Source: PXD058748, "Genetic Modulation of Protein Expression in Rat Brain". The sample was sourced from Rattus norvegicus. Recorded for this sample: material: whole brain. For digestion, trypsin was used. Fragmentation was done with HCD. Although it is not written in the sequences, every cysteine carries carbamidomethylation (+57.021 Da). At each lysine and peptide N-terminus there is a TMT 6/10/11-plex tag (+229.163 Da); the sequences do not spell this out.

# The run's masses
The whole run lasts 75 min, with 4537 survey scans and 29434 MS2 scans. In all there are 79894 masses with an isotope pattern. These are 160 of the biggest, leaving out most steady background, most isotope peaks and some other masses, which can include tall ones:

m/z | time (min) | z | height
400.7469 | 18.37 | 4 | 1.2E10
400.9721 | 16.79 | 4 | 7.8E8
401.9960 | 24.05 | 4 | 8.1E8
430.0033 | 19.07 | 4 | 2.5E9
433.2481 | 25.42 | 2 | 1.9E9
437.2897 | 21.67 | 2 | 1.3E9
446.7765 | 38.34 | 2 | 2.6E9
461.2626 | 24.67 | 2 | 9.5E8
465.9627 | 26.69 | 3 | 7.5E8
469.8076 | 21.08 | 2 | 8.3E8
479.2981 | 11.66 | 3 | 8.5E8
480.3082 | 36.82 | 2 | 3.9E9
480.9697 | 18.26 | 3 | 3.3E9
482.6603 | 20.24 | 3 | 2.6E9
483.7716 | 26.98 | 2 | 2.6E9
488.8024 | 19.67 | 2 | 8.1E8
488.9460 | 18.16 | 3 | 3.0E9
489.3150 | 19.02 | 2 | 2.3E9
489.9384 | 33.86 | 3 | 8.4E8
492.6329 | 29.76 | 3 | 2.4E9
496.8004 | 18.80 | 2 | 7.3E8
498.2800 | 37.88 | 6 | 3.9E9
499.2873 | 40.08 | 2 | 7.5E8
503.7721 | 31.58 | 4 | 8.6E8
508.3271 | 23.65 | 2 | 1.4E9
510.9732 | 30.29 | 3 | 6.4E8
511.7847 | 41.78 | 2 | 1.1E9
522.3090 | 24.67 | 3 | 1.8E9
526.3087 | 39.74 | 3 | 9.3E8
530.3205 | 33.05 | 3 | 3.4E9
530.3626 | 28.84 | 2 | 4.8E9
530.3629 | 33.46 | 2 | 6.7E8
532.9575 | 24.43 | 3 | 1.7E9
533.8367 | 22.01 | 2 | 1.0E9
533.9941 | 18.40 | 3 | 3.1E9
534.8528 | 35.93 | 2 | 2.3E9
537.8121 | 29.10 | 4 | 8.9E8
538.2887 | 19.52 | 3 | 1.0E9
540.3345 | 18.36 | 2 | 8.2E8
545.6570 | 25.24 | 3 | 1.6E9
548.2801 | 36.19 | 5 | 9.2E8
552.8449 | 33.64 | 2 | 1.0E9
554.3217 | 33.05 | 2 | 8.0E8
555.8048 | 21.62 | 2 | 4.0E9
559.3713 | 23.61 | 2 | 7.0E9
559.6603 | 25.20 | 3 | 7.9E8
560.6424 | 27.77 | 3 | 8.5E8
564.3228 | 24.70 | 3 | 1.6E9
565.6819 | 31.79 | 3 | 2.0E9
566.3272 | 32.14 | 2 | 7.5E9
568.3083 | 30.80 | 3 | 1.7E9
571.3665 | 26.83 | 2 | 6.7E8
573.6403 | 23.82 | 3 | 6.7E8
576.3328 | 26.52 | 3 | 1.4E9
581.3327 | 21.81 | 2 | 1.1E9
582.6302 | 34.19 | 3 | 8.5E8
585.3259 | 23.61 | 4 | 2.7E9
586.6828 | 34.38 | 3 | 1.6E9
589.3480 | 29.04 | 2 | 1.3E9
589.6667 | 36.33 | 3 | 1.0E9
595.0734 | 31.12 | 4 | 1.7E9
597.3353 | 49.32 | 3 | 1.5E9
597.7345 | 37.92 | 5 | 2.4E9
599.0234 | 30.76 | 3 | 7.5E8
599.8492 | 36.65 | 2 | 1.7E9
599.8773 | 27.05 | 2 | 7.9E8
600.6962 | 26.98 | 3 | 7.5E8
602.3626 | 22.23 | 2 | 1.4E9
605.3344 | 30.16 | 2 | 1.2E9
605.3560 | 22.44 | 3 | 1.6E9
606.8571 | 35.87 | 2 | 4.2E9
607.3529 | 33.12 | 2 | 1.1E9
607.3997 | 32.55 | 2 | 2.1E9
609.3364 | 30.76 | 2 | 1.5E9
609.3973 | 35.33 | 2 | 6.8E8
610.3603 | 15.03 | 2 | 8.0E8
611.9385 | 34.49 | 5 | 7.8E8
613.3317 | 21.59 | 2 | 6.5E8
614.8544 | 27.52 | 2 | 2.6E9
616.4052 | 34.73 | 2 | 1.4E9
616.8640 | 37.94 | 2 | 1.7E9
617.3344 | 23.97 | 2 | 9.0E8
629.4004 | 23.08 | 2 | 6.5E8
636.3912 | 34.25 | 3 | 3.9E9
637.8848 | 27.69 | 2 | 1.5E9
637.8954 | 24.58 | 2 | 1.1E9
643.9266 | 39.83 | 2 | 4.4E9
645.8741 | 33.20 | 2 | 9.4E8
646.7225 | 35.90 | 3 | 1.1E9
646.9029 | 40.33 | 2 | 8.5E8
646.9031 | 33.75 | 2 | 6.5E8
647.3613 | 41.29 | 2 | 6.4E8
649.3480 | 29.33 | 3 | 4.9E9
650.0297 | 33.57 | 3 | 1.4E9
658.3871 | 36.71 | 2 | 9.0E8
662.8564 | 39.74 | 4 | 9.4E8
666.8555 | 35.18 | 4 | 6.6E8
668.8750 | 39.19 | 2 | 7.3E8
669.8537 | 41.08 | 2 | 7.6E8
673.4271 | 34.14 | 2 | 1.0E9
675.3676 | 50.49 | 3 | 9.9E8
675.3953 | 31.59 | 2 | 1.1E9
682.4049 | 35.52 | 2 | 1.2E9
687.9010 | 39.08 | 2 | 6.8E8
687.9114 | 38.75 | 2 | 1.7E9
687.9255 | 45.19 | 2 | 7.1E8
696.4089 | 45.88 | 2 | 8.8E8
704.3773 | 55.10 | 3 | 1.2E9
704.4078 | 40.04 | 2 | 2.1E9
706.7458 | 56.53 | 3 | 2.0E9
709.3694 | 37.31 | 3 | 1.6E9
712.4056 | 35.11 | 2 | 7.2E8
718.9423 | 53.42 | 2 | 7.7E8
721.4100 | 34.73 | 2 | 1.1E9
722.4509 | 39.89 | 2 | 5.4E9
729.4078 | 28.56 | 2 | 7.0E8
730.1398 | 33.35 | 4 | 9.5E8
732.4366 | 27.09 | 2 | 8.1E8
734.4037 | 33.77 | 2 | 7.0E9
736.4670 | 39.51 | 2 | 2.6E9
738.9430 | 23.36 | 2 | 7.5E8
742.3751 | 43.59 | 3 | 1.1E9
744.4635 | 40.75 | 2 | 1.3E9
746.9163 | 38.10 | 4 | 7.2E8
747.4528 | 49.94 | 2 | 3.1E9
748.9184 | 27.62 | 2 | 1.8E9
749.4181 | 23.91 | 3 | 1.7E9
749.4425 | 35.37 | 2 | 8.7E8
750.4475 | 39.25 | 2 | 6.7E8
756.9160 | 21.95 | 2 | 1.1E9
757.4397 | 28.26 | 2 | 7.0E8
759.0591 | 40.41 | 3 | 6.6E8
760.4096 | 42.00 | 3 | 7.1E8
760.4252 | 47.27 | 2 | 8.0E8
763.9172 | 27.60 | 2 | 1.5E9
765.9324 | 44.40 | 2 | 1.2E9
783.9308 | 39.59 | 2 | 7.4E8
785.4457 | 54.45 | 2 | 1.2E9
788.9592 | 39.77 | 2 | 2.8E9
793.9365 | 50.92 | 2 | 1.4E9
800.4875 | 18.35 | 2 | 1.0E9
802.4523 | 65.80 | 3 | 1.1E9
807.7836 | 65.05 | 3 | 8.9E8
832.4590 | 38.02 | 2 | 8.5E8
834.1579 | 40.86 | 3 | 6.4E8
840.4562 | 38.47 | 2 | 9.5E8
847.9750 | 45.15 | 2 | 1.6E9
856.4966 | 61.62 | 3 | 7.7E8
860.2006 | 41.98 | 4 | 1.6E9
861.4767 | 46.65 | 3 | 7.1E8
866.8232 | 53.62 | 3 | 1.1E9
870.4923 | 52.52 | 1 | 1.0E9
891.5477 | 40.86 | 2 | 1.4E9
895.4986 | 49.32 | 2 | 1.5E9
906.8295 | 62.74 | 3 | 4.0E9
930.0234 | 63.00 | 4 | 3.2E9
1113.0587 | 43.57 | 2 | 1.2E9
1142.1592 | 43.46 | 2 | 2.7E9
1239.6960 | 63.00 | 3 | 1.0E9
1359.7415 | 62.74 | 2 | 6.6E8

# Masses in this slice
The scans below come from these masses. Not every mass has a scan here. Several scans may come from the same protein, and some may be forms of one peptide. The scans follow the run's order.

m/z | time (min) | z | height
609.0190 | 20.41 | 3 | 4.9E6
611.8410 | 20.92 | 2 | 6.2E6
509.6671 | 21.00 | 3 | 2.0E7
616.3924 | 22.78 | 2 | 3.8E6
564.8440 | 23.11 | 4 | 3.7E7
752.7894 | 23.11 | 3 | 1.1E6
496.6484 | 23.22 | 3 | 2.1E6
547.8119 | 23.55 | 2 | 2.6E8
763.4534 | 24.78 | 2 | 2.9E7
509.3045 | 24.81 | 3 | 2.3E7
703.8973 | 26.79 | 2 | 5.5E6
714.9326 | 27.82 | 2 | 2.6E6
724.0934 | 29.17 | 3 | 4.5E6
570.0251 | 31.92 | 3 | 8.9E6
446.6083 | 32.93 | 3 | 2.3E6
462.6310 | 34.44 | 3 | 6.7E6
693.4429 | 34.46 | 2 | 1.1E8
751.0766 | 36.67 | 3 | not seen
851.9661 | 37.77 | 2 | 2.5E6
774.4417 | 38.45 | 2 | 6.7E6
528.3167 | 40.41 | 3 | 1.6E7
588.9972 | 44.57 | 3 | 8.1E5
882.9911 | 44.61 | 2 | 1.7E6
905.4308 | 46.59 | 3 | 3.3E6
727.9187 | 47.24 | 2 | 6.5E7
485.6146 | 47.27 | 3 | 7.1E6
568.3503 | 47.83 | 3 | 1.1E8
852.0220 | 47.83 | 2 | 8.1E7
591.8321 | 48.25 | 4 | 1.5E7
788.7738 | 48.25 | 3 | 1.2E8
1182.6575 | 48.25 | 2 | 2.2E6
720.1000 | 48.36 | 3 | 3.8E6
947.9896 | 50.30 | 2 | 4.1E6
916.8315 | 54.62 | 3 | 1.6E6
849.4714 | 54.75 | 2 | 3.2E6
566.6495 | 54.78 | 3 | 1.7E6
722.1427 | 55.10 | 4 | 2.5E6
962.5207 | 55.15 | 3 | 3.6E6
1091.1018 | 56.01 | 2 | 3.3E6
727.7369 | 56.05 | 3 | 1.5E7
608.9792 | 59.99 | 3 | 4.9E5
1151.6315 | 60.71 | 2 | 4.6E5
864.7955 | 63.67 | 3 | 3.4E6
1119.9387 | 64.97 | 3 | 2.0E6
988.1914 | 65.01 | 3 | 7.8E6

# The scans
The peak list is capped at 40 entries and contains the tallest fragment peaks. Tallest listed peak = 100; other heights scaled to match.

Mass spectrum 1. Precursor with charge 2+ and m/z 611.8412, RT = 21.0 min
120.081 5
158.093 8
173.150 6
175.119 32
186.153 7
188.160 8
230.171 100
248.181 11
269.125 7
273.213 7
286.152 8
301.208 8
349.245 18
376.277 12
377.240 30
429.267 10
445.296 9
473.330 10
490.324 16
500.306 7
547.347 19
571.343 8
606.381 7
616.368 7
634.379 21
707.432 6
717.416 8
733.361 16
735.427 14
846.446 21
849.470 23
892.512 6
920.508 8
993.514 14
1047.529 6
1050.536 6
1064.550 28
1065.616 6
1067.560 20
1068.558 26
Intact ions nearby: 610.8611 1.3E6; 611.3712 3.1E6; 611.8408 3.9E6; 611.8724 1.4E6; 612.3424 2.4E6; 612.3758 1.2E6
Marked peaks: y1 = 175.119; y7 = 733.361; y8 = 846.446; b1 = 377.240; b2 = 490.324; b3 = 547.347; b4 = 634.379; b5 = 735.427; b6 = 849.470; b7 = 920.508; y1-NH3 = 158.093; y2-NH3 = 286.152; b4-H2O = 616.368; b5-H2O = 717.416; a1 = 349.245; a4 = 606.381; a5 = 707.432; a7 = 892.512; immonium F = 120.081; tag ion = 230.171
Peptide call: FLGSTNAQR (confident, 99%)
From: Mitofusin-1 (Mfn1, Q8R4Z9)

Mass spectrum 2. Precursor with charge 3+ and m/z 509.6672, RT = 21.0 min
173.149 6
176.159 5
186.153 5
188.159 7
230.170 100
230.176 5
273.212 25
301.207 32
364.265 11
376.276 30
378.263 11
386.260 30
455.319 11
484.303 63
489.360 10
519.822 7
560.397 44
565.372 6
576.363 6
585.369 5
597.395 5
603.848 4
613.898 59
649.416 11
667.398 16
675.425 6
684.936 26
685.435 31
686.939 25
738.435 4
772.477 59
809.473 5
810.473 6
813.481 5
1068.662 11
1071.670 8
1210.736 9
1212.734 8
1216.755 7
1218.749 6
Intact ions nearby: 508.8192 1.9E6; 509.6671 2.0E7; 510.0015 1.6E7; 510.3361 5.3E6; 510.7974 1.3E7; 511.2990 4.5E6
Marked peaks: y1 = 376.276; y2 = 489.360; y3 = 560.397; y4 = 675.425; y5 = 772.477; y6 2+ = 565.372; y7 2+ = 613.898; b1 = 301.207; b3 2+ = 378.263; b5 2+ = 484.303; b6 2+ = 519.822; b7 2+ = 576.363; a1 = 273.212; internal-PK = 455.319; internal-PKPD = 667.398; internal-PKPDA = 738.435; tag ion = 230.170
Peptide call: APKPDALK (confident, 99%)
From: Protein PRRC2A (Prrc2a, Q6MG48)

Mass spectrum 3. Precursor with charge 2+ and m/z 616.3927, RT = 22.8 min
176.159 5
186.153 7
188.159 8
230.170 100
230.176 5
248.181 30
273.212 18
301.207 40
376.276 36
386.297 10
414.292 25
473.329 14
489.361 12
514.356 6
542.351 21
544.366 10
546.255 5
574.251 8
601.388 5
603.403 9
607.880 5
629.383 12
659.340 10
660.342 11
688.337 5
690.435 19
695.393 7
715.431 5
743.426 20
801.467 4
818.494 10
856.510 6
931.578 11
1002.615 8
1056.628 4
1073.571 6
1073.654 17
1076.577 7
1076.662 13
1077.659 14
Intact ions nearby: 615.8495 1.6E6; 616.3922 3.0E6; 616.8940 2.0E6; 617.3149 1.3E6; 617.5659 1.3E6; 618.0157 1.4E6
Marked peaks: y1 = 376.276; y2 = 489.361; y3 = 603.403; y4 = 690.435; y5 = 818.494; y6 = 931.578; b1 = 301.207; b2 = 414.292; b3 = 542.351; b4 = 629.383; b5 = 743.426; b6 = 856.510; y5-NH3 = 801.467; a1 = 273.212; a2 = 386.297; a3 = 514.356; a4 = 601.388; a5 = 715.431; precursor-NH3 2+ = 607.880; tag ion = 230.170
Peptide call: ALQSNLK (confident, 99%)
From: DOP1 leucine zipper like protein B (Dop1b, A0ABK0LFK5)

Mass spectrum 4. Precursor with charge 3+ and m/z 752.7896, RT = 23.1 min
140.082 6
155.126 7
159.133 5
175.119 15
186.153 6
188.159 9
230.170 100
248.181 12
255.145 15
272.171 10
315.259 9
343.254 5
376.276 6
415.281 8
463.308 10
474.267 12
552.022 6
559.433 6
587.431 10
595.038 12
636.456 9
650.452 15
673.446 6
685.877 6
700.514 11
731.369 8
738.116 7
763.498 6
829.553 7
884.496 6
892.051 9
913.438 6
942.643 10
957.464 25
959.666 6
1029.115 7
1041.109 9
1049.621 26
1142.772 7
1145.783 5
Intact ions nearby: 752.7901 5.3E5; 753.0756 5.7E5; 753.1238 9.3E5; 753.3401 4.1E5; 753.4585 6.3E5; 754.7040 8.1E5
Marked peaks: y1 = 175.119; y2 = 272.171; y4 = 474.267; y6 = 731.369; y8 = 957.464; b1 = 343.254; b2 = 700.514; b3 = 829.553; b3 2+ = 415.281; b4 = 942.643; b5 2+ = 650.452; b7 2+ = 763.498; b9 2+ = 892.051; y2-NH3 = 255.145; b4-NH3 2+ = 463.308; a1 = 315.259; tag ion = 230.170
Peptide call: IKELKPEQETTPR (confident, 99%)
From: Band 4.1-like protein 1 (Epb41l1, Q9WTP0)

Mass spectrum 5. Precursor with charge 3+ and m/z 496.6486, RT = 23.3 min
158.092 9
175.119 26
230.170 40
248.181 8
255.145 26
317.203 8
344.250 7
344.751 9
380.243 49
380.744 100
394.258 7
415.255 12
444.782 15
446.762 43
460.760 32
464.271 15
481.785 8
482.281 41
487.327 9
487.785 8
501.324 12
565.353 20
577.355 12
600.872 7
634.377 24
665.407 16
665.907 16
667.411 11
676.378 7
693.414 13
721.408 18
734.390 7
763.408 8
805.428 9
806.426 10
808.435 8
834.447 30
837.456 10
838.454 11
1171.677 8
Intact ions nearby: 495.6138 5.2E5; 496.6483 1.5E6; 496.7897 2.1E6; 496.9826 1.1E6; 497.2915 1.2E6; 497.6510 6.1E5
Marked peaks: y1 = 175.119; b3 2+ = 394.258; b4 2+ = 444.782; b5 2+ = 501.324; b6 2+ = 565.353; b7 2+ = 600.872; y1-NH3 = 158.092; tag ion = 230.170
Peptide call: AKETIQALR (probable, 90%)
From: RAB11-binding protein RELCH (Relch, A0A8I5ZRA1)

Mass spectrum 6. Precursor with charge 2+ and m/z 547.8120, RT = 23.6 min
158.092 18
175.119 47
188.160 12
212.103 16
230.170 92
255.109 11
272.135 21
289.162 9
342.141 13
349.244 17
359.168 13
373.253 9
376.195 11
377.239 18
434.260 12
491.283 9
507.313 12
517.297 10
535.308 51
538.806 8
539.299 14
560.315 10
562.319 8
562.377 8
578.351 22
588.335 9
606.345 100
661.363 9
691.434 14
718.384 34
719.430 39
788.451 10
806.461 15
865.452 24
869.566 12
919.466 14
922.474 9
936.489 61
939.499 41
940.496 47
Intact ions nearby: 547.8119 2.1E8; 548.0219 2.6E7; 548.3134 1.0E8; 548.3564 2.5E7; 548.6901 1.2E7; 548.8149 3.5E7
Marked peaks: y1 = 175.119; y2 = 289.162; y3 = 376.195; y5 = 560.315; y6 = 661.363; y7 = 718.384; b1 = 377.239; b2 = 434.260; b3 = 535.308; b4 = 606.345; b5 = 719.430; b6 = 806.461; y1-NH3 = 158.092; y2-NH3 = 272.135; y3-NH3 = 359.168; b3-H2O = 517.297; b4-H2O = 588.335; b6-H2O = 788.451; a1 = 349.244; a3 = 507.313; a4 = 578.351; a5 = 691.434; precursor-H2O 2+ = 538.806; precursor-NH3 2+ = 539.299; tag ion = 230.170
Peptide call: FGTALSNR (confident, 99%)
From: Neurofascin (Nfasc, P97685)

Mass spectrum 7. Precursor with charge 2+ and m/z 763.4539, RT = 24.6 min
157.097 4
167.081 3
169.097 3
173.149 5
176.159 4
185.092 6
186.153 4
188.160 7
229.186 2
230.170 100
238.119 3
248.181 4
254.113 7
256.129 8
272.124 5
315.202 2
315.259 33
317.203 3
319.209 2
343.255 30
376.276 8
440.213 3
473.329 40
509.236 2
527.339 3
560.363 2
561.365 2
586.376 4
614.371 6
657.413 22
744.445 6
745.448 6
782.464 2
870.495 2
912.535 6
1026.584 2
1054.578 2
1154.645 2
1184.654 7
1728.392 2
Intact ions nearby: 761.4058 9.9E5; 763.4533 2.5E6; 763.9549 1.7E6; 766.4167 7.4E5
Marked peaks: y1 = 376.276; y2 = 473.329; y3 = 560.363; y4 = 657.413; y5 = 744.445; y7 = 912.535; b1 = 343.255; b3 = 527.339; b4 = 614.371; b6 = 782.464; a1 = 315.259; a4 = 586.376; internal-PS-CO = 157.097; internal-PS-H2O = 167.081; internal-PA = 169.097; internal-PS = 185.092; internal-SPA-H2O = 238.119; internal-PSS-H2O = 254.113; internal-SPA = 256.129; internal-PSS = 272.124; internal-PSSPA = 440.213; tag ion = 230.170
Peptide call: LPSSPASPSPK (confident, 99%)
From: Band 4.1-like protein 1 (Epb41l1, Q9WTP0)

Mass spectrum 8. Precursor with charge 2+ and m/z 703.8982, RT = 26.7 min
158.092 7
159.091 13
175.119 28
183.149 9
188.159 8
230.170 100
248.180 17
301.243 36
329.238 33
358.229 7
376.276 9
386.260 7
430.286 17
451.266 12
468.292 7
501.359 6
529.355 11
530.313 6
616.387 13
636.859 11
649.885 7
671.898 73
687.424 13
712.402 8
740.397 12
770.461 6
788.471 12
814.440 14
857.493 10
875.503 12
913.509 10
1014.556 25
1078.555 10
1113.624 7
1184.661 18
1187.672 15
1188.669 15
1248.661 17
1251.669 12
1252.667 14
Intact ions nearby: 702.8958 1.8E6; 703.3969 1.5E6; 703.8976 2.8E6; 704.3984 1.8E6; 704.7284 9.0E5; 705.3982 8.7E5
Marked peaks: y1 = 175.119; y10 = 1078.555; b1 = 329.238; b2 = 430.286; b3 = 529.355; b4 = 616.387; b5 = 687.424; b6 = 788.471; b7 = 875.503; y1-NH3 = 158.092; y4-CH4SO = 468.292; y8-CH4SO = 814.440; y9-CH4SO = 913.509; y10-CH4SO = 1014.556; b6-H2O = 770.461; b7-H2O = 857.493; a1 = 301.243; a3 = 501.359; precursor-CH4SO 2+ = 671.898; tag ion = 230.170
Peptide call: VTVSATSPLM[Oxidation]R (confident, 99%)
From: Zinc finger RNA binding protein 2 (Zfr2, A0A8I5Y1D0)

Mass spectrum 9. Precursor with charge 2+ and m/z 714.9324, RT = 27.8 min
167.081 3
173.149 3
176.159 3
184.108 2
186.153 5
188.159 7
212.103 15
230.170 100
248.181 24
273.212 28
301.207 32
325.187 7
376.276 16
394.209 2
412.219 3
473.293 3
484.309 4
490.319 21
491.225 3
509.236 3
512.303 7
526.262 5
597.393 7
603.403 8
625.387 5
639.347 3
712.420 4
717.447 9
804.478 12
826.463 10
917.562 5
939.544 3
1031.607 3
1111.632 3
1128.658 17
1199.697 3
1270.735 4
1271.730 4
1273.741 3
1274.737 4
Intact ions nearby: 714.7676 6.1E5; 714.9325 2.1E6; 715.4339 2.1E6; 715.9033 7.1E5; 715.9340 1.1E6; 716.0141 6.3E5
Marked peaks: y1 = 376.276; y2 = 490.319; y3 = 603.403; y4 = 717.447; y5 = 804.478; y6 = 917.562; y7 = 1031.607; y8 = 1128.658; b1 = 301.207; b3 = 512.303; b4 = 625.387; b5 = 712.420; b6 = 826.463; b7 = 939.544; y2-NH3 = 473.293; y8-NH3 = 1111.632; a1 = 273.212; a3 = 484.309; a4 = 597.393; internal-PN-CO = 184.108; internal-PN = 212.103; internal-PNL = 325.187; internal-PNLS = 412.219; internal-PNLSN = 526.262; internal-PNLSNI = 639.347; tag ion = 230.170
Peptide call: APNLSNINK (confident, 99%)
From: DNA ligase (Lig4, A6IWS2)

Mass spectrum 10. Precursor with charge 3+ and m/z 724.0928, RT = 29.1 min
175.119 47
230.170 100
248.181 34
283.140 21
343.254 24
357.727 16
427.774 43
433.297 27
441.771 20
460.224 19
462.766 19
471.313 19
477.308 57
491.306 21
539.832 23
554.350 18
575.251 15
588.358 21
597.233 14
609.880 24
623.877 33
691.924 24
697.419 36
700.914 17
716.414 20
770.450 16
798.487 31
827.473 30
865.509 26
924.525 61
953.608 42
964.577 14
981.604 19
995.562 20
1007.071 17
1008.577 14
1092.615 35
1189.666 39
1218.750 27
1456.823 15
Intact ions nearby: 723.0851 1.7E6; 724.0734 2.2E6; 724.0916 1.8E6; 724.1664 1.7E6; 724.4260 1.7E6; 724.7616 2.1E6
Marked peaks: y1 = 175.119; y7 = 770.450; y8 = 827.473; y9 = 924.525; y9 2+ = 462.766; y10 = 995.562; y11 = 1092.615; y12 = 1189.666; y15 = 1456.823; b1 = 343.254; b2 = 471.313; b4 2+ = 357.727; b6 2+ = 441.771; b7 = 981.604; b7 2+ = 491.306; b8 2+ = 539.832; b9 2+ = 588.358; b10 2+ = 623.877; b12 2+ = 700.914; b4-NH3 = 697.419; b6-NH3 = 865.509; b7-NH3 = 964.577; a7 = 953.608; internal-PGQ = 283.140; tag ion = 230.170
Peptide call: LQSRPAVPPAPGPGQVTLR (confident, 99%)
From: Synaptic vesicle membrane protein VAT-1 homolog (Vat1, Q3MIE4)

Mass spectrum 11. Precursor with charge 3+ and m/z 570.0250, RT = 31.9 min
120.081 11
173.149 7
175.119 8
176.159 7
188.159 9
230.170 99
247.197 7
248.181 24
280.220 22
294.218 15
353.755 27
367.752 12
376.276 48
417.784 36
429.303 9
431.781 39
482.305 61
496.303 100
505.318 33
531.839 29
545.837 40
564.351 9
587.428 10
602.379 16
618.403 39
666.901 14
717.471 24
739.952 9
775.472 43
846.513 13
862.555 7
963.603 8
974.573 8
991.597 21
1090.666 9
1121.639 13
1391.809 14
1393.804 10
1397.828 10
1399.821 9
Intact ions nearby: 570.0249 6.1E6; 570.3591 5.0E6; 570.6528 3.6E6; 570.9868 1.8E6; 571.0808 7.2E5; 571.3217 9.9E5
Marked peaks: y1 = 376.276; y2 = 505.318; y3 = 618.403; y4 = 717.471; y5 = 846.513; y6 = 974.573; y7 = 1121.639; b1 = 587.428; b1 2+ = 294.218; b2 2+ = 367.752; b3 = 862.555; b3 2+ = 431.781; b4 = 991.597; b4 2+ = 496.303; b5 = 1090.666; b5 2+ = 545.837; b6 2+ = 602.379; b7 2+ = 666.901; a4 = 963.603; precursor-NH3 3+ = 564.351; immonium F = 120.081; tag ion = 230.170
Peptide call: KFQEVLEK (confident, 99%)
From: T-complex 11 like 1 (Tcp11l1, A0A8I5ZPS2)

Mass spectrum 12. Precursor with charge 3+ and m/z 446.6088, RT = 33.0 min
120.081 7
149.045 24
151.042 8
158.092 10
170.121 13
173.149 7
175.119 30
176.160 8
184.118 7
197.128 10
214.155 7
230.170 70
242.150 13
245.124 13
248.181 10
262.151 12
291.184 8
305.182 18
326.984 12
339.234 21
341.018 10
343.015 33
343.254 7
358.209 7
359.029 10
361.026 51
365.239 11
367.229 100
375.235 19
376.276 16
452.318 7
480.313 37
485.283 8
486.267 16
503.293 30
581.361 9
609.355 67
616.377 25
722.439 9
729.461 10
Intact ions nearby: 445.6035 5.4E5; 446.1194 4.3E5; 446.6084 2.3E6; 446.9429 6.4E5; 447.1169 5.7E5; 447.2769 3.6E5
Marked peaks: y1 = 175.119; y2 = 262.151; y3 = 375.235; y4 = 503.293; y5 = 616.377; y6 = 729.461; b1 = 367.229; b1 2+ = 184.118; b2 = 480.313; b3 = 609.355; b3 2+ = 305.182; b4 = 722.439; y1-NH3 = 158.092; y2-NH3 = 245.124; y3-NH3 = 358.209; y4-H2O = 485.283; y4-NH3 = 486.267; a1 = 339.234; a2 = 452.318; a3 = 581.361; internal-LQ-CO = 214.155; internal-LQ = 242.150; tag ion = 230.170
Peptide call: HLEILQLSR (confident, 99%)
From: Leucine rich repeat containing 4C (Predicted), isoform CRA_a (Lrrc4c, A6HNL6)

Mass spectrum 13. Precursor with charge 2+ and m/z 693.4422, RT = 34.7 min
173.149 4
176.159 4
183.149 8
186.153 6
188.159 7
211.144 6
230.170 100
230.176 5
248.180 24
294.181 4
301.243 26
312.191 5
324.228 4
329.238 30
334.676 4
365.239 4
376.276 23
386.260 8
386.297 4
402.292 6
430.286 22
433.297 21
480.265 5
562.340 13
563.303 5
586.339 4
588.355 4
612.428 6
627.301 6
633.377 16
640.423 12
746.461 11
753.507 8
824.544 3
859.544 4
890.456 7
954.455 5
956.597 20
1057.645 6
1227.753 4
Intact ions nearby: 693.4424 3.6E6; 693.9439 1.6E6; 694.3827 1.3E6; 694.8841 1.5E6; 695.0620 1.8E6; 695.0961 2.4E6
Marked peaks: y1 = 376.276; y2 = 433.297; y3 = 562.340; y4 = 633.377; y5 = 746.461; y6 = 859.544; y7 = 956.597; y8 = 1057.645; b1 = 329.238; b2 = 430.286; b4 = 640.423; b5 = 753.507; b6 = 824.544; a1 = 301.243; a2 = 402.292; a4 = 612.428; internal-PL-CO = 183.149; internal-PL = 211.144; internal-TPL-H2O = 294.181; internal-TPL = 312.191; internal-PLL = 324.228; tag ion = 230.170
Peptide call: VTPLLAEGK (confident, 99%)
From: Erythrocyte membrane protein band 4.1-like 2 (Epb41l2, A0ABK0LQ45)

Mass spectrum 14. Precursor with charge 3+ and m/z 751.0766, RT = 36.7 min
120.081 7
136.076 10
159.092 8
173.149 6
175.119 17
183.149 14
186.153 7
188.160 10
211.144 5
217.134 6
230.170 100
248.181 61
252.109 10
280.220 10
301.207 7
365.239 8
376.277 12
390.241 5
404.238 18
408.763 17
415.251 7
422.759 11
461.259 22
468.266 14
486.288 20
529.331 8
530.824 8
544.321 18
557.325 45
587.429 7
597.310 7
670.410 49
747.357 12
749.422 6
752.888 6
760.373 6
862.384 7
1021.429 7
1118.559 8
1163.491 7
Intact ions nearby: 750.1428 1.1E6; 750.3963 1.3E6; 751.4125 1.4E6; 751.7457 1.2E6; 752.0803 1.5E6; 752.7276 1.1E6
Marked peaks: y1 = 175.119; y5 = 544.321; y10 = 1118.559; b1 = 301.207; b2 = 415.251; b3 = 486.288; b4 = 557.325; b5 = 670.410; b6 2+ = 404.238; b7 2+ = 461.259; a4 = 529.331; immonium F = 120.081; tag ion = 230.170
Peptide call: ANAALHNIVFSQPDQGLAR (confident, 99%)
From: APC regulator of WNT signaling pathway 2 (Apc2, A0ABK0LAD0)

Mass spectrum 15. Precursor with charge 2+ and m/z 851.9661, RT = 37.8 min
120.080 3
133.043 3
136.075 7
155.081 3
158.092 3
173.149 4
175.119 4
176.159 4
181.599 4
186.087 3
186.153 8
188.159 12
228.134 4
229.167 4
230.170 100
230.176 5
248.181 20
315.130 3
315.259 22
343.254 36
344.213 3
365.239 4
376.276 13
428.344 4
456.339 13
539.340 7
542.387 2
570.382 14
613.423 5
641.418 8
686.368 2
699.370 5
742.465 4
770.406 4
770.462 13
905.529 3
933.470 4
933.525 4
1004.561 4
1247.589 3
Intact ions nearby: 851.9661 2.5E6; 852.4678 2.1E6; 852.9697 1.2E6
Marked peaks: y1 = 376.276; y2 = 539.340; y3 = 699.370; y4 = 770.406; y5 = 933.470; y8 = 1247.589; b1 = 343.254; b2 = 456.339; b3 = 570.382; b4 = 641.418; b5 = 770.462; b6 = 933.525; b7 = 1004.561; a1 = 315.259; a2 = 428.344; a3 = 542.387; a4 = 613.423; a5 = 742.465; a6 = 905.529; internal-NA-CO = 158.092; internal-NA = 186.087; internal-IN = 228.134; internal-NAE = 315.130; immonium C(cam) = 133.043; immonium Y = 136.075; tag ion = 230.170
Peptide call: LINAEYACYK (confident, 99%)
From: Rap1 GTPase-activating protein (Rap1gap, A0A8I5ZN32)

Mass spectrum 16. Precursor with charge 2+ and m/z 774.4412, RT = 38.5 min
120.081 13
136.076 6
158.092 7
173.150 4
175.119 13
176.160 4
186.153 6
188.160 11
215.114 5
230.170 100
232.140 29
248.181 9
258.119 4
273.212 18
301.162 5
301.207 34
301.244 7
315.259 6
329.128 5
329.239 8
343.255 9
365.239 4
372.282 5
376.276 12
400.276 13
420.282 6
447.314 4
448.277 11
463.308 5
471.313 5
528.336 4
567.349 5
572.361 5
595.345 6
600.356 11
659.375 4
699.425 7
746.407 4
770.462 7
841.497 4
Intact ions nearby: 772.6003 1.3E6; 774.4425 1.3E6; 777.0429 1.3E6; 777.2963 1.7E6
Marked peaks: y1 = 175.119; b1 = 343.255; b2 = 471.313; b3 = 600.356; b4 = 699.425; b5 = 770.462; b6 = 841.497; y1-NH3 = 158.092; a1 = 315.259; a3 = 572.361; immonium F = 120.081; tag ion = 230.170
Peptide call: IQEVAAQSGFIR (confident, 99%)
From: Long-chain-fatty-acid--CoA ligase ACSBG1 (Acsbg1, Q924N5)

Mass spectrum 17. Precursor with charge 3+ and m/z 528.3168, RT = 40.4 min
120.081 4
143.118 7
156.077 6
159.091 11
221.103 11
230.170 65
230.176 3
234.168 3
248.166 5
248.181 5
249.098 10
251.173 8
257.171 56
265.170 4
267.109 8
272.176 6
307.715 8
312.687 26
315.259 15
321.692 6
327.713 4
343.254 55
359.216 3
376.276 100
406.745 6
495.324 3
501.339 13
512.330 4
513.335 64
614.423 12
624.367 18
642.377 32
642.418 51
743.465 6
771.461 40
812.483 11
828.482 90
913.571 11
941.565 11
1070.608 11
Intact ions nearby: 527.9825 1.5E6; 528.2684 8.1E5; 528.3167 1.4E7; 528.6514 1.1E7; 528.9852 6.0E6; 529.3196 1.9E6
Marked peaks: y1 = 376.276; y2 = 513.335; y2 2+ = 257.171; y3 = 642.377; y3 2+ = 321.692; y5 = 812.483; y5 2+ = 406.745; b1 = 343.254; b3 = 642.418; b4 = 771.461; b5 = 828.482; b6 = 941.565; b7 = 1070.608; y2-H2O = 495.324; y3-H2O = 624.367; y3-H2O 2+ = 312.687; a1 = 315.259; a2 = 501.339; a3 = 614.423; a4 = 743.465; a6 = 913.571; internal-EH-H2O = 249.098; internal-EH = 267.109; immonium W = 159.091; tag ion = 230.170
Peptide call: LWIEGIEHK (confident, 99%)
From: Exocyst complex component 4 (Exoc4, Q62824)

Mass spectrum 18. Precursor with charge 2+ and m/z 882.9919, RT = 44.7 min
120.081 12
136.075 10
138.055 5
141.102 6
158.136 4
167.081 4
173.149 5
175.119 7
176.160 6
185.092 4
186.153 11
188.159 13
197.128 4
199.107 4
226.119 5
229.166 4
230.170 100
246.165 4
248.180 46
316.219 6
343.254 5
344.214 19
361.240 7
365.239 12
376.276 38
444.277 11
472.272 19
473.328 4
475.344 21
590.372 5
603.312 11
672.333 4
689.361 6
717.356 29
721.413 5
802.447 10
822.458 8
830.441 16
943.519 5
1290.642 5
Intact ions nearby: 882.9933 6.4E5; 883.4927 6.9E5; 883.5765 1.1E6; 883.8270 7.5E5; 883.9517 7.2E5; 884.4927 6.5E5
Marked peaks: y1 = 376.276; y2 = 475.344; y3 = 590.372; y4 = 721.413; y5 = 822.458; b1 = 344.214; b2 = 472.272; b3 = 603.312; b4 = 717.356; b5 = 830.441; b6 = 943.519; b9 = 1290.642; a1 = 316.219; a2 = 444.277; a4 = 689.361; a5 = 802.447; tag ion = 230.170
Peptide call: NQMNLLTMDVK (confident, 99%)
From: Mitofusin-1 (Mfn1, Q8R4Z9)

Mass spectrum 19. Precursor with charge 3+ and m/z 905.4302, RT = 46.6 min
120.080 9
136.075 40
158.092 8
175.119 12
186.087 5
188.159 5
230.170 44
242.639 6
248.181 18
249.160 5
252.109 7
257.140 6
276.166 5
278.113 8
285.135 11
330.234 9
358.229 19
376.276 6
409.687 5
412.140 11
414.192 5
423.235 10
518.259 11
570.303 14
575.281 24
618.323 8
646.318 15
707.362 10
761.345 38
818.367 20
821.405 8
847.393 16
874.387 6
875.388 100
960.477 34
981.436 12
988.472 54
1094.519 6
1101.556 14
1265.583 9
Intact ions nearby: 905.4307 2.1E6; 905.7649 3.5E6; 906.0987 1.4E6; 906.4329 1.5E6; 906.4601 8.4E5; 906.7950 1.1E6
Marked peaks: y1 = 175.119; y2 = 276.166; y3 = 423.235; y4 = 570.303; y5 = 707.362; y6 = 821.405; y7 = 981.436; y8 = 1094.519; y10 = 1265.583; b1 = 358.229; b2 = 518.259; b3 = 575.281; b4 = 646.318; b5 = 761.345; b6 = 818.367; b7 = 875.388; b8 = 988.472; b9 = 1101.556; y1-NH3 = 158.092; a1 = 330.234; a4 = 618.323; a7 = 847.393; a8 = 960.477; internal-NA = 186.087; internal-NH = 252.109; internal-HF-CO = 257.140; internal-YN = 278.113; internal-HF = 285.135; internal-CNH = 412.140; immonium F = 120.080; immonium Y = 136.075; tag ion = 230.170
Peptide call: QCGADGGLLYNAGNICNHFFTR (confident, 99%)
From: UDP-N-acetylhexosamine pyrophosphorylase-like protein 1 (Uap1l1, B5DEH4)

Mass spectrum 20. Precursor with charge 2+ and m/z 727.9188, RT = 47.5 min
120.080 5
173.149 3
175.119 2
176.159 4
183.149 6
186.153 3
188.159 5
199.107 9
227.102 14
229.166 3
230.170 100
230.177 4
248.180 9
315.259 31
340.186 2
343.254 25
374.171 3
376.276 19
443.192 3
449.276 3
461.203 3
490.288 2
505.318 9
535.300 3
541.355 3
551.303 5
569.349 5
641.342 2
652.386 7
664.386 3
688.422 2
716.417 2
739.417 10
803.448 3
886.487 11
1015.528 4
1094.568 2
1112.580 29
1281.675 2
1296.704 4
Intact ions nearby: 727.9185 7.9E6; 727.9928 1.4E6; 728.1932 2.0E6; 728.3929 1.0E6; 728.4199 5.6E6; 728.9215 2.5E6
Marked peaks: y1 = 376.276; y2 = 505.318; y3 = 652.386; y4 = 739.417; y5 = 886.487; y6 = 1015.528; y7 = 1112.580; b1 = 343.254; b3 = 569.349; b4 = 716.417; b5 = 803.448; y7-H2O = 1094.568; a1 = 315.259; a3 = 541.355; a4 = 688.422; internal-PE-CO = 199.107; internal-PE = 227.102; internal-PEF = 374.171; internal-PEFS = 461.203; immonium F = 120.080; tag ion = 230.170
Peptide call: LPEFSFEK (confident, 99%)
From: Endoplasmic reticulum junction formation protein lunapark (Lnpk, A6HMC2)

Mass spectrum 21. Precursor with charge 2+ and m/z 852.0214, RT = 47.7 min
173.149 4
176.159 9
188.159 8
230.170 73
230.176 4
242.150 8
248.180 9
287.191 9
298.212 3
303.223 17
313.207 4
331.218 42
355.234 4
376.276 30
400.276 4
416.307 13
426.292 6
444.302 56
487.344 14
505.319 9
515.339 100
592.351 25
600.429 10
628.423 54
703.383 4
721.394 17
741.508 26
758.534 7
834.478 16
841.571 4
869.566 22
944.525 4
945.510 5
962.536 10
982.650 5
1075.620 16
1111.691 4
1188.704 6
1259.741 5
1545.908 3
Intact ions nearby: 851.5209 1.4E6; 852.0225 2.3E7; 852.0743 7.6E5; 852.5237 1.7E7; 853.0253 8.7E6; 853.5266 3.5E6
Marked peaks: y1 = 376.276; y2 = 505.319; y3 = 592.351; y4 = 721.394; y5 = 834.478; y6 = 962.536; y7 = 1075.620; y8 = 1188.704; y9 = 1259.741; b1 = 331.218; b2 = 444.302; b3 = 515.339; b4 = 628.423; b5 = 741.508; b6 = 869.566; b7 = 982.650; b8 = 1111.691; y4-H2O = 703.383; y6-H2O = 944.525; y6-NH3 = 945.510; b2-H2O = 426.292; a1 = 303.223; a2 = 416.307; a3 = 487.344; a4 = 600.429; a6 = 841.571; internal-LQ = 242.150; internal-LAI = 298.212; internal-ILQ = 355.234; tag ion = 230.170
Peptide call: TLAILQIESEK (confident, 99%)
From: NADH dehydrogenase [ubiquinone] 1 beta subcomplex subunit 5, mitochondrial (Ndufb5, D4A565)

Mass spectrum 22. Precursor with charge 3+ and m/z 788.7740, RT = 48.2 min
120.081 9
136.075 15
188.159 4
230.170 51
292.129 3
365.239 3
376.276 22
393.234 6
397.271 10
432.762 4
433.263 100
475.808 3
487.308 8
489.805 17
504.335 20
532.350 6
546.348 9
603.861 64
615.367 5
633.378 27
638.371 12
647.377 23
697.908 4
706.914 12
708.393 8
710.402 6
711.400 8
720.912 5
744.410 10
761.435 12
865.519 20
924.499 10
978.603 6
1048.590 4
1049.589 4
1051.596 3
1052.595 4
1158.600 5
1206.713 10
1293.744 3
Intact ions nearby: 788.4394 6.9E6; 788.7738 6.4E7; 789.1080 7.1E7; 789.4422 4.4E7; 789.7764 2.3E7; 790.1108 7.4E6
Marked peaks: y1 = 376.276; y2 = 504.335; y3 = 633.378; y4 = 761.435; y5 = 924.499; y7 = 1158.600; b1 = 393.234; b3 = 865.519; b3 2+ = 433.263; b4 = 978.603; b4 2+ = 489.805; b5 2+ = 546.348; b6 = 1206.713; b6 2+ = 603.861; b7 = 1293.744; b7 2+ = 647.377; b8 2+ = 720.912; y2-NH3 = 487.308; y3-H2O = 615.367; y4-NH3 = 744.410; b7-H2O 2+ = 638.371; a1 = 365.239; internal-YQ = 292.129; immonium F = 120.081; immonium Y = 136.075; tag ion = 230.170
Peptide call: YKDIIDSFYQEQK (confident, 99%)
From: Long-chain-fatty-acid--CoA ligase ACSBG1 (Acsbg1, Q924N5)

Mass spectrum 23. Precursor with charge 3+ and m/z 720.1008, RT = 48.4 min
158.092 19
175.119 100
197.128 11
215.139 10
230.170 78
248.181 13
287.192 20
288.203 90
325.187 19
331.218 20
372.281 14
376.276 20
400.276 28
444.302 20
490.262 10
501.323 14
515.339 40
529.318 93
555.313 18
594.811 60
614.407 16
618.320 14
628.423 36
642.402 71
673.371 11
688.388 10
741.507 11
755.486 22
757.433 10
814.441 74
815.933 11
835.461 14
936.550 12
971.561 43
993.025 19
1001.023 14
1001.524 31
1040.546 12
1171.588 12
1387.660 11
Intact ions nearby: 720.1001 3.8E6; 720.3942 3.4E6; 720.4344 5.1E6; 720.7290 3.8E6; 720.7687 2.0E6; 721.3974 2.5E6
Compared with scan 21, the neutral mass is about 455.25 Da heavier. The peaks in common include scan 21's b1, b2, b3, b4 and b5.
Marked peaks: y1 = 175.119; y2 = 288.203; b1 = 331.218; b2 = 444.302; b3 = 515.339; b4 = 628.423; b5 = 741.507; y1-NH3 = 158.092; internal-EKAD = 673.371; tag ion = 230.170
Peptide call: TLAILQIESEKADLR (confident, 99%)
From: NADH dehydrogenase [ubiquinone] 1 beta subcomplex subunit 5, mitochondrial (Ndufb5, D4A565)
Likely co-fragmented peptide: GLEILTDMSRPVQLSDR, 3+, precursor 720.40. Ions: b2 = 400.276; y4 = 490.262; b3 = 529.318; y5 = 618.320; b4 = 642.402; b5 = 755.486; y7 = 814.441; b7 = 971.561

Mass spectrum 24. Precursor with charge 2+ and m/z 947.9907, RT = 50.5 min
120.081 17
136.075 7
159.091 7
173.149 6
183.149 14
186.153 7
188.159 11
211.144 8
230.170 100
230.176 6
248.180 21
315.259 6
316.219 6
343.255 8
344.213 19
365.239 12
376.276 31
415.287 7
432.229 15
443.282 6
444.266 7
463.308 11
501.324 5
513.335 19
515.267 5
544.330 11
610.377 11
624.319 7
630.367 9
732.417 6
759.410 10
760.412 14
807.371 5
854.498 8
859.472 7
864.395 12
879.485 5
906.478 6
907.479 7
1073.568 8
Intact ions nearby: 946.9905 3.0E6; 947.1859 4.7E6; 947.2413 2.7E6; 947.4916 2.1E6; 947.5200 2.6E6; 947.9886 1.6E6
Marked peaks: y1 = 376.276; y2 = 463.308; y3 = 610.377; y5 = 854.498; b2 = 432.229; b3-CH4SO = 515.267; b5-CH4SO = 807.371; b6-CH4SO = 864.395; immonium F = 120.081; immonium Y = 136.075; tag ion = 230.170
Peptide call: SDM[Oxidation]YEGLPFFSK (probable, 90%)
From: Calcium-independent phospholipase A2-gamma (Pnpla8, D3ZRC4)

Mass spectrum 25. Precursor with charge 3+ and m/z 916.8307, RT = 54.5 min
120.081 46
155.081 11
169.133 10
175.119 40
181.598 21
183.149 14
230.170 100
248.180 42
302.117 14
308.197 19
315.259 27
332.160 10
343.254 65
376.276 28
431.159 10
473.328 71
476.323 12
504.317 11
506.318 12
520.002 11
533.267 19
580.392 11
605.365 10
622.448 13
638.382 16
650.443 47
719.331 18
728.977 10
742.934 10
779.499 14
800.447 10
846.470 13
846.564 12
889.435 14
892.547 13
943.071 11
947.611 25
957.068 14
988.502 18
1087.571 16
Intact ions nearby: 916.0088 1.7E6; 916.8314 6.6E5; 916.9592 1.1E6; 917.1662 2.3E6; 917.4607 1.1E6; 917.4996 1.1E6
Marked peaks: y1 = 175.119; y5 = 533.267; y7 = 719.331; y9 = 889.435; y10 = 988.502; y11 = 1087.571; b1 = 343.254; b4 = 650.443; b6 = 846.564; b7 = 947.611; a1 = 315.259; a4 = 622.448; internal-PGM[Oxidation] = 302.117; internal-PPL = 308.197; internal-PGM[Oxidation]E = 431.159; internal-PPLPV = 504.317; internal-PPLPVT = 605.365; tag ion = 230.170
Peptide call: LPPLPVTPGM[Oxidation]EGAGVVVAVGEGVSDR (probable, 90%)
From: Synaptic vesicle membrane protein VAT-1 homolog (Vat1, Q3MIE4)

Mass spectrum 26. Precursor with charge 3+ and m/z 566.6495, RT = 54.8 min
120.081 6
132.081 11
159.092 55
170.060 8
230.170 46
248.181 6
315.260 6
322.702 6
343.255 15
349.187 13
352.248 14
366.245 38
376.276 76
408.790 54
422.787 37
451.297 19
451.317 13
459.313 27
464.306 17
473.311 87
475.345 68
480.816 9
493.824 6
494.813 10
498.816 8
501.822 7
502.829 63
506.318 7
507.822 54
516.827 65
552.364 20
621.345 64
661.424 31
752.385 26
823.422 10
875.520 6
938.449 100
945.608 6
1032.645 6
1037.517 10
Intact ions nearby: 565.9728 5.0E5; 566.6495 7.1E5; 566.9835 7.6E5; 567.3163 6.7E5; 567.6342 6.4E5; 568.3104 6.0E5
Marked peaks: y1 = 376.276; y2 = 475.345; y3 = 661.424; y5 = 875.520; b1 = 343.255; b2 = 506.318; b3 = 621.345; b4 = 752.385; b5 = 823.422; b6 = 938.449; b7 = 1037.517; y3-NH3 2+ = 322.702; a1 = 315.260; immonium W = 159.092; tag ion = 230.170
Peptide call: LYDMADVWVK (confident, 99%)
From: Exocyst complex component 4 (Exoc4, Q62824)

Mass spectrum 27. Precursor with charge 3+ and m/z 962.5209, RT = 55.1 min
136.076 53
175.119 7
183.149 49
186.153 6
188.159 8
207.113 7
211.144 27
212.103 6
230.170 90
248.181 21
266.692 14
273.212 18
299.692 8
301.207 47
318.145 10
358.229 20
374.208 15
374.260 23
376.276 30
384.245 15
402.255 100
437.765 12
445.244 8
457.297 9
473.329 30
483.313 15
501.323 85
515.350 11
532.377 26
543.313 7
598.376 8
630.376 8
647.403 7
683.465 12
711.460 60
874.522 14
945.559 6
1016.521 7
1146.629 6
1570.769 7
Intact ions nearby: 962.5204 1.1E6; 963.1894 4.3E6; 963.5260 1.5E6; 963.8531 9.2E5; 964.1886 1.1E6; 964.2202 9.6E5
Marked peaks: y1 = 376.276; y2 = 532.377; y2 2+ = 266.692; y3 = 647.403; y7 = 1146.629; y10 = 1570.769; b1 = 301.207; b2 = 402.255; b3 = 501.323; b4 = 598.376; b5 = 711.460; b6 = 874.522; b7 = 945.559; y2-NH3 = 515.350; y3-NH3 = 630.376; y6-NH3 = 1016.521; b2-H2O = 384.245; b3-H2O = 483.313; a1 = 273.212; a2 = 374.260; a3 = 473.329; a5 = 683.465; internal-PI-CO = 183.149; internal-PI = 211.144; internal-PIY = 374.208; internal-PIYA = 445.244; immonium Y = 136.076; tag ion = 230.170
Peptide call: ATVPIYATGVLTCYIQEEDRK (confident, 99%)
From: RAB11-binding protein RELCH (Relch, A0A8I5ZRA1)

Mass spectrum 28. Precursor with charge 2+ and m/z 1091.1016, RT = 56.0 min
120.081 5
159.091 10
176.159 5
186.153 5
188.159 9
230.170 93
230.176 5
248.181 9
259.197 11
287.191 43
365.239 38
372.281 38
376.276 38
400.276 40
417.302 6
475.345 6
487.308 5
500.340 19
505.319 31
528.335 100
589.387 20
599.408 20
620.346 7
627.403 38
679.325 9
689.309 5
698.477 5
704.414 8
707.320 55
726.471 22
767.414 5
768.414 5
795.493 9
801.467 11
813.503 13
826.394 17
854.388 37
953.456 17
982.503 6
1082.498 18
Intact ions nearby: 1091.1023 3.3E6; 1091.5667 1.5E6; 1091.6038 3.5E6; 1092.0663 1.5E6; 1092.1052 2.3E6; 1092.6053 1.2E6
Marked peaks: y1 = 376.276; y2 = 505.319; y3 = 620.346; y4 = 767.414; y6 = 982.503; b1 = 287.191; b2 = 400.276; b3 = 528.335; b4 = 627.403; b5 = 726.471; b6 = 813.503; y2-H2O = 487.308; b6-H2O = 795.493; a1 = 259.197; a2 = 372.281; a3 = 500.340; a4 = 599.408; a5 = 698.477; immonium F = 120.081; immonium W = 159.091; tag ion = 230.170
Peptide call: GIQVVSWTVNTFDEK (confident, 99%)
From: Glycerophosphodiester phosphodiesterase 1 (Gde1, Q9JL55)

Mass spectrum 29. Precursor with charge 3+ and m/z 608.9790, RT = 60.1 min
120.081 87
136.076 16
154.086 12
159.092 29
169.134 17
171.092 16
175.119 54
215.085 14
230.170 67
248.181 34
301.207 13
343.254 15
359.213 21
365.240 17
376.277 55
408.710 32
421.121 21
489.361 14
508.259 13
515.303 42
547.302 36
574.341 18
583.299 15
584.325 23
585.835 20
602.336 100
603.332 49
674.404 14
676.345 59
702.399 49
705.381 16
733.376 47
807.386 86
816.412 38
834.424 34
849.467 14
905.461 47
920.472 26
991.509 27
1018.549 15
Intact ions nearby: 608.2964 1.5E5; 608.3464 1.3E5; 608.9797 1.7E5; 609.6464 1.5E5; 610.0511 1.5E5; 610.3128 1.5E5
Marked peaks: y1 = 175.119; y4 = 547.302; y5 = 676.345; y6 = 807.386; y7 = 920.472; y8 = 991.509; b1 = 359.213; b3 = 515.303; b4 = 602.336; b5 = 733.376; b6 = 834.424; b7 = 905.461; b8 = 1018.549; b4-H2O = 584.325; b6-H2O = 816.412; a4 = 574.341; a5 = 705.381; internal-MEC = 421.121; tag ion = 230.170
Peptide call: EVGSMTALMECVLR (confident, 99%)
From: APC regulator of WNT signaling pathway 2 (Apc2, A0ABK0LAD0)

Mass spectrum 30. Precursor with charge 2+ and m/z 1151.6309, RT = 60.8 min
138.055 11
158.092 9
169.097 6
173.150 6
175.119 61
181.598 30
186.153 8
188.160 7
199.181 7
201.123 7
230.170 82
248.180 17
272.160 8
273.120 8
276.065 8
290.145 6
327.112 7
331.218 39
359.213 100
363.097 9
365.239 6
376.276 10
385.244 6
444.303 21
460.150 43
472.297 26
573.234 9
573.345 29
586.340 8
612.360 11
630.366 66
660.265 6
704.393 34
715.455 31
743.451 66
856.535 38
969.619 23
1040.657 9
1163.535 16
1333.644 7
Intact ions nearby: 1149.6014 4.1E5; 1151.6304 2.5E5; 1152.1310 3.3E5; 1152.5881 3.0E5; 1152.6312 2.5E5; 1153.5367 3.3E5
Marked peaks: y1 = 175.119; y2 = 290.145; y6 = 704.393; y10 = 1163.535; y12 = 1333.644; b1 = 359.213; b2 = 472.297; b3 = 573.345; b4 = 630.366; b5 = 743.451; b6 = 856.535; b7 = 969.619; b8 = 1040.657; y1-NH3 = 158.092; y2-NH3 = 273.120; b4-H2O = 612.360; a1 = 331.218; a2 = 444.303; a5 = 715.455; internal-IS = 201.123; internal-ITG = 272.160; internal-CD = 276.065; internal-SCD = 363.097; internal-ITGL = 385.244; internal-PSCD = 460.150; internal-PSCDI = 573.234; internal-PSCDIS = 660.265; tag ion = 230.170
Peptide call: EITGLLLAVPSCDISLTDR (confident, 99%)
From: KN motif and ankyrin repeat domain-containing protein 2 (Kank2, D3ZD05)

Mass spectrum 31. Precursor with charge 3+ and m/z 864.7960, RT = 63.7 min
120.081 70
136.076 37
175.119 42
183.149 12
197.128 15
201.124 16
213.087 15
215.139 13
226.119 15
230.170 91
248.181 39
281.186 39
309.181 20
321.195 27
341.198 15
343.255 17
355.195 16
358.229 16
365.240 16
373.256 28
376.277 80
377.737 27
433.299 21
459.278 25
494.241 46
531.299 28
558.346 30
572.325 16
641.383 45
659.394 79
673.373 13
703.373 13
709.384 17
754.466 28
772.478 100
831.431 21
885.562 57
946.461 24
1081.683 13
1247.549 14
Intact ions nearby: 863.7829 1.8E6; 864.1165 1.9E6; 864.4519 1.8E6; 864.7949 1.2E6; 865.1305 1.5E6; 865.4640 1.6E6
Marked peaks: y1 = 175.119; y3 = 373.256; y6 = 703.373; y7 = 831.431; y8 = 946.461; y11 = 1247.549; b1 = 358.229; b2 = 459.278; b3 = 558.346; b4 = 659.394; b5 = 772.478; b6 = 885.562; b4-H2O = 641.383; b5-H2O = 754.466; b8-H2O = 1081.683; internal-TL-H2O = 197.128; internal-TV = 201.124; internal-TL = 215.139; immonium F = 120.081; tag ion = 230.170
Peptide call: QTVTLLLTVFGEDDQSQDVVR (confident, 99%)
From: E3 ubiquitin-protein ligase RNF170 (Rnf170, A6IVZ0)

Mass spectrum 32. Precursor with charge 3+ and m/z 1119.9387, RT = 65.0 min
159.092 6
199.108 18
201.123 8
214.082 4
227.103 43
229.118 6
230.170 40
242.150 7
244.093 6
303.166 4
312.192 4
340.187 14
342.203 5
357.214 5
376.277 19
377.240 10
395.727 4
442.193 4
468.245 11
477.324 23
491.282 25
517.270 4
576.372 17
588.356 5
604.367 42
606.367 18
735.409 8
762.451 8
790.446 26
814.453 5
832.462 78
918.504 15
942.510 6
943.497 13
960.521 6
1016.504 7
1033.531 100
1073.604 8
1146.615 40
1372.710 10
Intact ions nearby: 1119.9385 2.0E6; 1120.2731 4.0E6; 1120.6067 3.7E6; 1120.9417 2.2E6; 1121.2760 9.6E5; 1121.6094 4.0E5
Marked peaks: y1 = 376.277; y2 = 477.324; y3 = 606.367; y4 = 735.409; y5 = 832.462; y6 = 960.521; y7 = 1073.604; b1 = 377.240; b2 = 491.282; b3 = 604.367; b4 = 790.446; b5 = 918.504; b6 = 1033.531; b7 = 1146.615; b9 = 1372.710; y3-H2O = 588.356; y5-H2O = 814.453; y6-H2O = 942.510; y6-NH3 = 943.497; b6-NH3 = 1016.504; a3 = 576.372; a4 = 762.451; internal-PE-CO = 199.108; internal-DL-CO = 201.123; internal-PE = 227.103; internal-DL = 229.118; internal-IQ = 242.150; internal-QD = 244.093; internal-LPE = 340.187; internal-LDI = 342.203; internal-SGVL = 357.214; internal-PEIQ = 468.245; immonium W = 159.092; tag ion = 230.170
Peptide call: FNLWQDLPEIQSSGVLDILQPEETK (confident, 99%)
From: Ephexin-1 (Ngef, Q5BKC9)

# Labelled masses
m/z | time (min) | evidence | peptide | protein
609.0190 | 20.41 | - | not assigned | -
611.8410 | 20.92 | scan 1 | FLGSTNAQR | Mfn1
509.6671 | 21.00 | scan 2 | APKPDALK | Prrc2a
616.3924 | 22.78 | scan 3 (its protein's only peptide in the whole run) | ALQSNLK | Dop1b (rests on one peptide)
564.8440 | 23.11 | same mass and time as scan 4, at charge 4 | IKELKPEQETTPR | Epb41l1
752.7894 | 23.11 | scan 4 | IKELKPEQETTPR | Epb41l1
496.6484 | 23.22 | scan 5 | AKETIQALR | Relch
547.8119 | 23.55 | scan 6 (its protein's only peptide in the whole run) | FGTALSNR | Nfasc (rests on one peptide)
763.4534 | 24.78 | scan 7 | LPSSPASPSPK | Epb41l1
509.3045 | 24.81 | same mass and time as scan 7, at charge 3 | LPSSPASPSPK | Epb41l1
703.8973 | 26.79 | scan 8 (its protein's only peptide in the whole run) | VTVSATSPLM[Oxidation]R | Zfr2 (rests on one peptide)
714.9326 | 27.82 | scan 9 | APNLSNINK | Lig4
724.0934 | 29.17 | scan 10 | LQSRPAVPPAPGPGQVTLR | Vat1
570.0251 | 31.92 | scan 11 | KFQEVLEK | Tcp11l1
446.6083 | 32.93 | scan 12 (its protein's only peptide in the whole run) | HLEILQLSR | Lrrc4c (rests on one peptide)
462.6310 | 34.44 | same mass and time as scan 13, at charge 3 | VTPLLAEGK | Epb41l2
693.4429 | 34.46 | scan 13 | VTPLLAEGK | Epb41l2
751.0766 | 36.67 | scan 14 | ANAALHNIVFSQPDQGLAR | Apc2
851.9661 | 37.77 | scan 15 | LINAEYACYK | Rap1gap
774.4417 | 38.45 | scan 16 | IQEVAAQSGFIR | Acsbg1
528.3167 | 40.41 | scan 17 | LWIEGIEHK | Exoc4
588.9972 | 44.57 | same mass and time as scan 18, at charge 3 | NQMNLLTMDVK | Mfn1
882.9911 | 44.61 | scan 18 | NQMNLLTMDVK | Mfn1
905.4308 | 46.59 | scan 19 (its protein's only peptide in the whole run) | QCGADGGLLYNAGNICNHFFTR | Uap1l1 (rests on one peptide)
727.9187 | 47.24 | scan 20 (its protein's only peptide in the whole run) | LPEFSFEK | Lnpk (rests on one peptide)
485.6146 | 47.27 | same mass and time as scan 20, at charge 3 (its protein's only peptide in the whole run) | LPEFSFEK | Lnpk (rests on one peptide)
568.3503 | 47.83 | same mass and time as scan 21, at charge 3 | TLAILQIESEK | Ndufb5
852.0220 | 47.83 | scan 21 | TLAILQIESEK | Ndufb5
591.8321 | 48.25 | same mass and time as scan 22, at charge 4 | YKDIIDSFYQEQK | Acsbg1
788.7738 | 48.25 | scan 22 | YKDIIDSFYQEQK | Acsbg1
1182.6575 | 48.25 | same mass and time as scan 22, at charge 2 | YKDIIDSFYQEQK | Acsbg1
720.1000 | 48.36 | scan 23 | TLAILQIESEKADLR | Ndufb5
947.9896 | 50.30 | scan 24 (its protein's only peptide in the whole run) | SDM[Oxidation]YEGLPFFSK | Pnpla8 (rests on one peptide)
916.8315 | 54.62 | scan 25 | LPPLPVTPGM[Oxidation]EGAGVVVAVGEGVSDR | Vat1
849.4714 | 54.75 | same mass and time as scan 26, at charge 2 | LYDMADVWVK | Exoc4
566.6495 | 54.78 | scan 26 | LYDMADVWVK | Exoc4
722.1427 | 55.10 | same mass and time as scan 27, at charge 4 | ATVPIYATGVLTCYIQEEDRK | Relch
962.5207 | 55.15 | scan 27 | ATVPIYATGVLTCYIQEEDRK | Relch
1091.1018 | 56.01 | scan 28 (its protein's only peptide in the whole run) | GIQVVSWTVNTFDEK | Gde1 (rests on one peptide)
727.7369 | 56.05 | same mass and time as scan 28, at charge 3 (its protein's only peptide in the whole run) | GIQVVSWTVNTFDEK | Gde1 (rests on one peptide)
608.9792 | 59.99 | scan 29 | EVGSMTALMECVLR | Apc2
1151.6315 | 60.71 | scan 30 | EITGLLLAVPSCDISLTDR | Kank2
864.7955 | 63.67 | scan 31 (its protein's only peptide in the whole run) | QTVTLLLTVFGEDDQSQDVVR | Rnf170 (rests on one peptide)
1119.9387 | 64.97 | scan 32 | FNLWQDLPEIQSSGVLDILQPEETK | Ngef
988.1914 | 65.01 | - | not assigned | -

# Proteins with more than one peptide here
- Scans 1 and 18: 2 peptides of Mitofusin-1 (Mfn1, Q8R4Z9). These scans cover residues 385-395 and 535-543 of its 741 residues.
- Scans 4 and 7: 2 peptides of Band 4.1-like protein 1 (Epb41l1, Q9WTP0). These scans cover residues 479-491 and 538-548 of its 879 residues.
- Scans 5 and 27: 2 peptides of RAB11-binding protein RELCH (Relch, A0A8I5ZRA1). These scans cover residues 214-222 and 915-935 of its 1226 residues.
- Scans 10 and 25: 2 peptides of Synaptic vesicle membrane protein VAT-1 homolog (Vat1, Q3MIE4). These scans cover residues 75-93 and 114-139 of its 404 residues.
- Scans 14 and 29: 2 peptides of APC regulator of WNT signaling pathway 2 (Apc2, A0ABK0LAD0). These scans cover residues 453-471 and 635-648 of its 2388 residues.
- Scans 16 and 22: 2 peptides of Long-chain-fatty-acid--CoA ligase ACSBG1 (Acsbg1, Q924N5). These scans cover residues 383-394 and 708-720 of its 721 residues.
- Scans 17 and 26: 2 peptides of Exocyst complex component 4 (Exoc4, Q62824). These scans cover residues 114-122 and 380-389 of its 975 residues.
- Scans 21 and 23: 2 peptides of NADH dehydrogenase [ubiquinone] 1 beta subcomplex subunit 5, mitochondrial (Ndufb5, D4A565). These scans cover residues 178-192 of its 231 residues.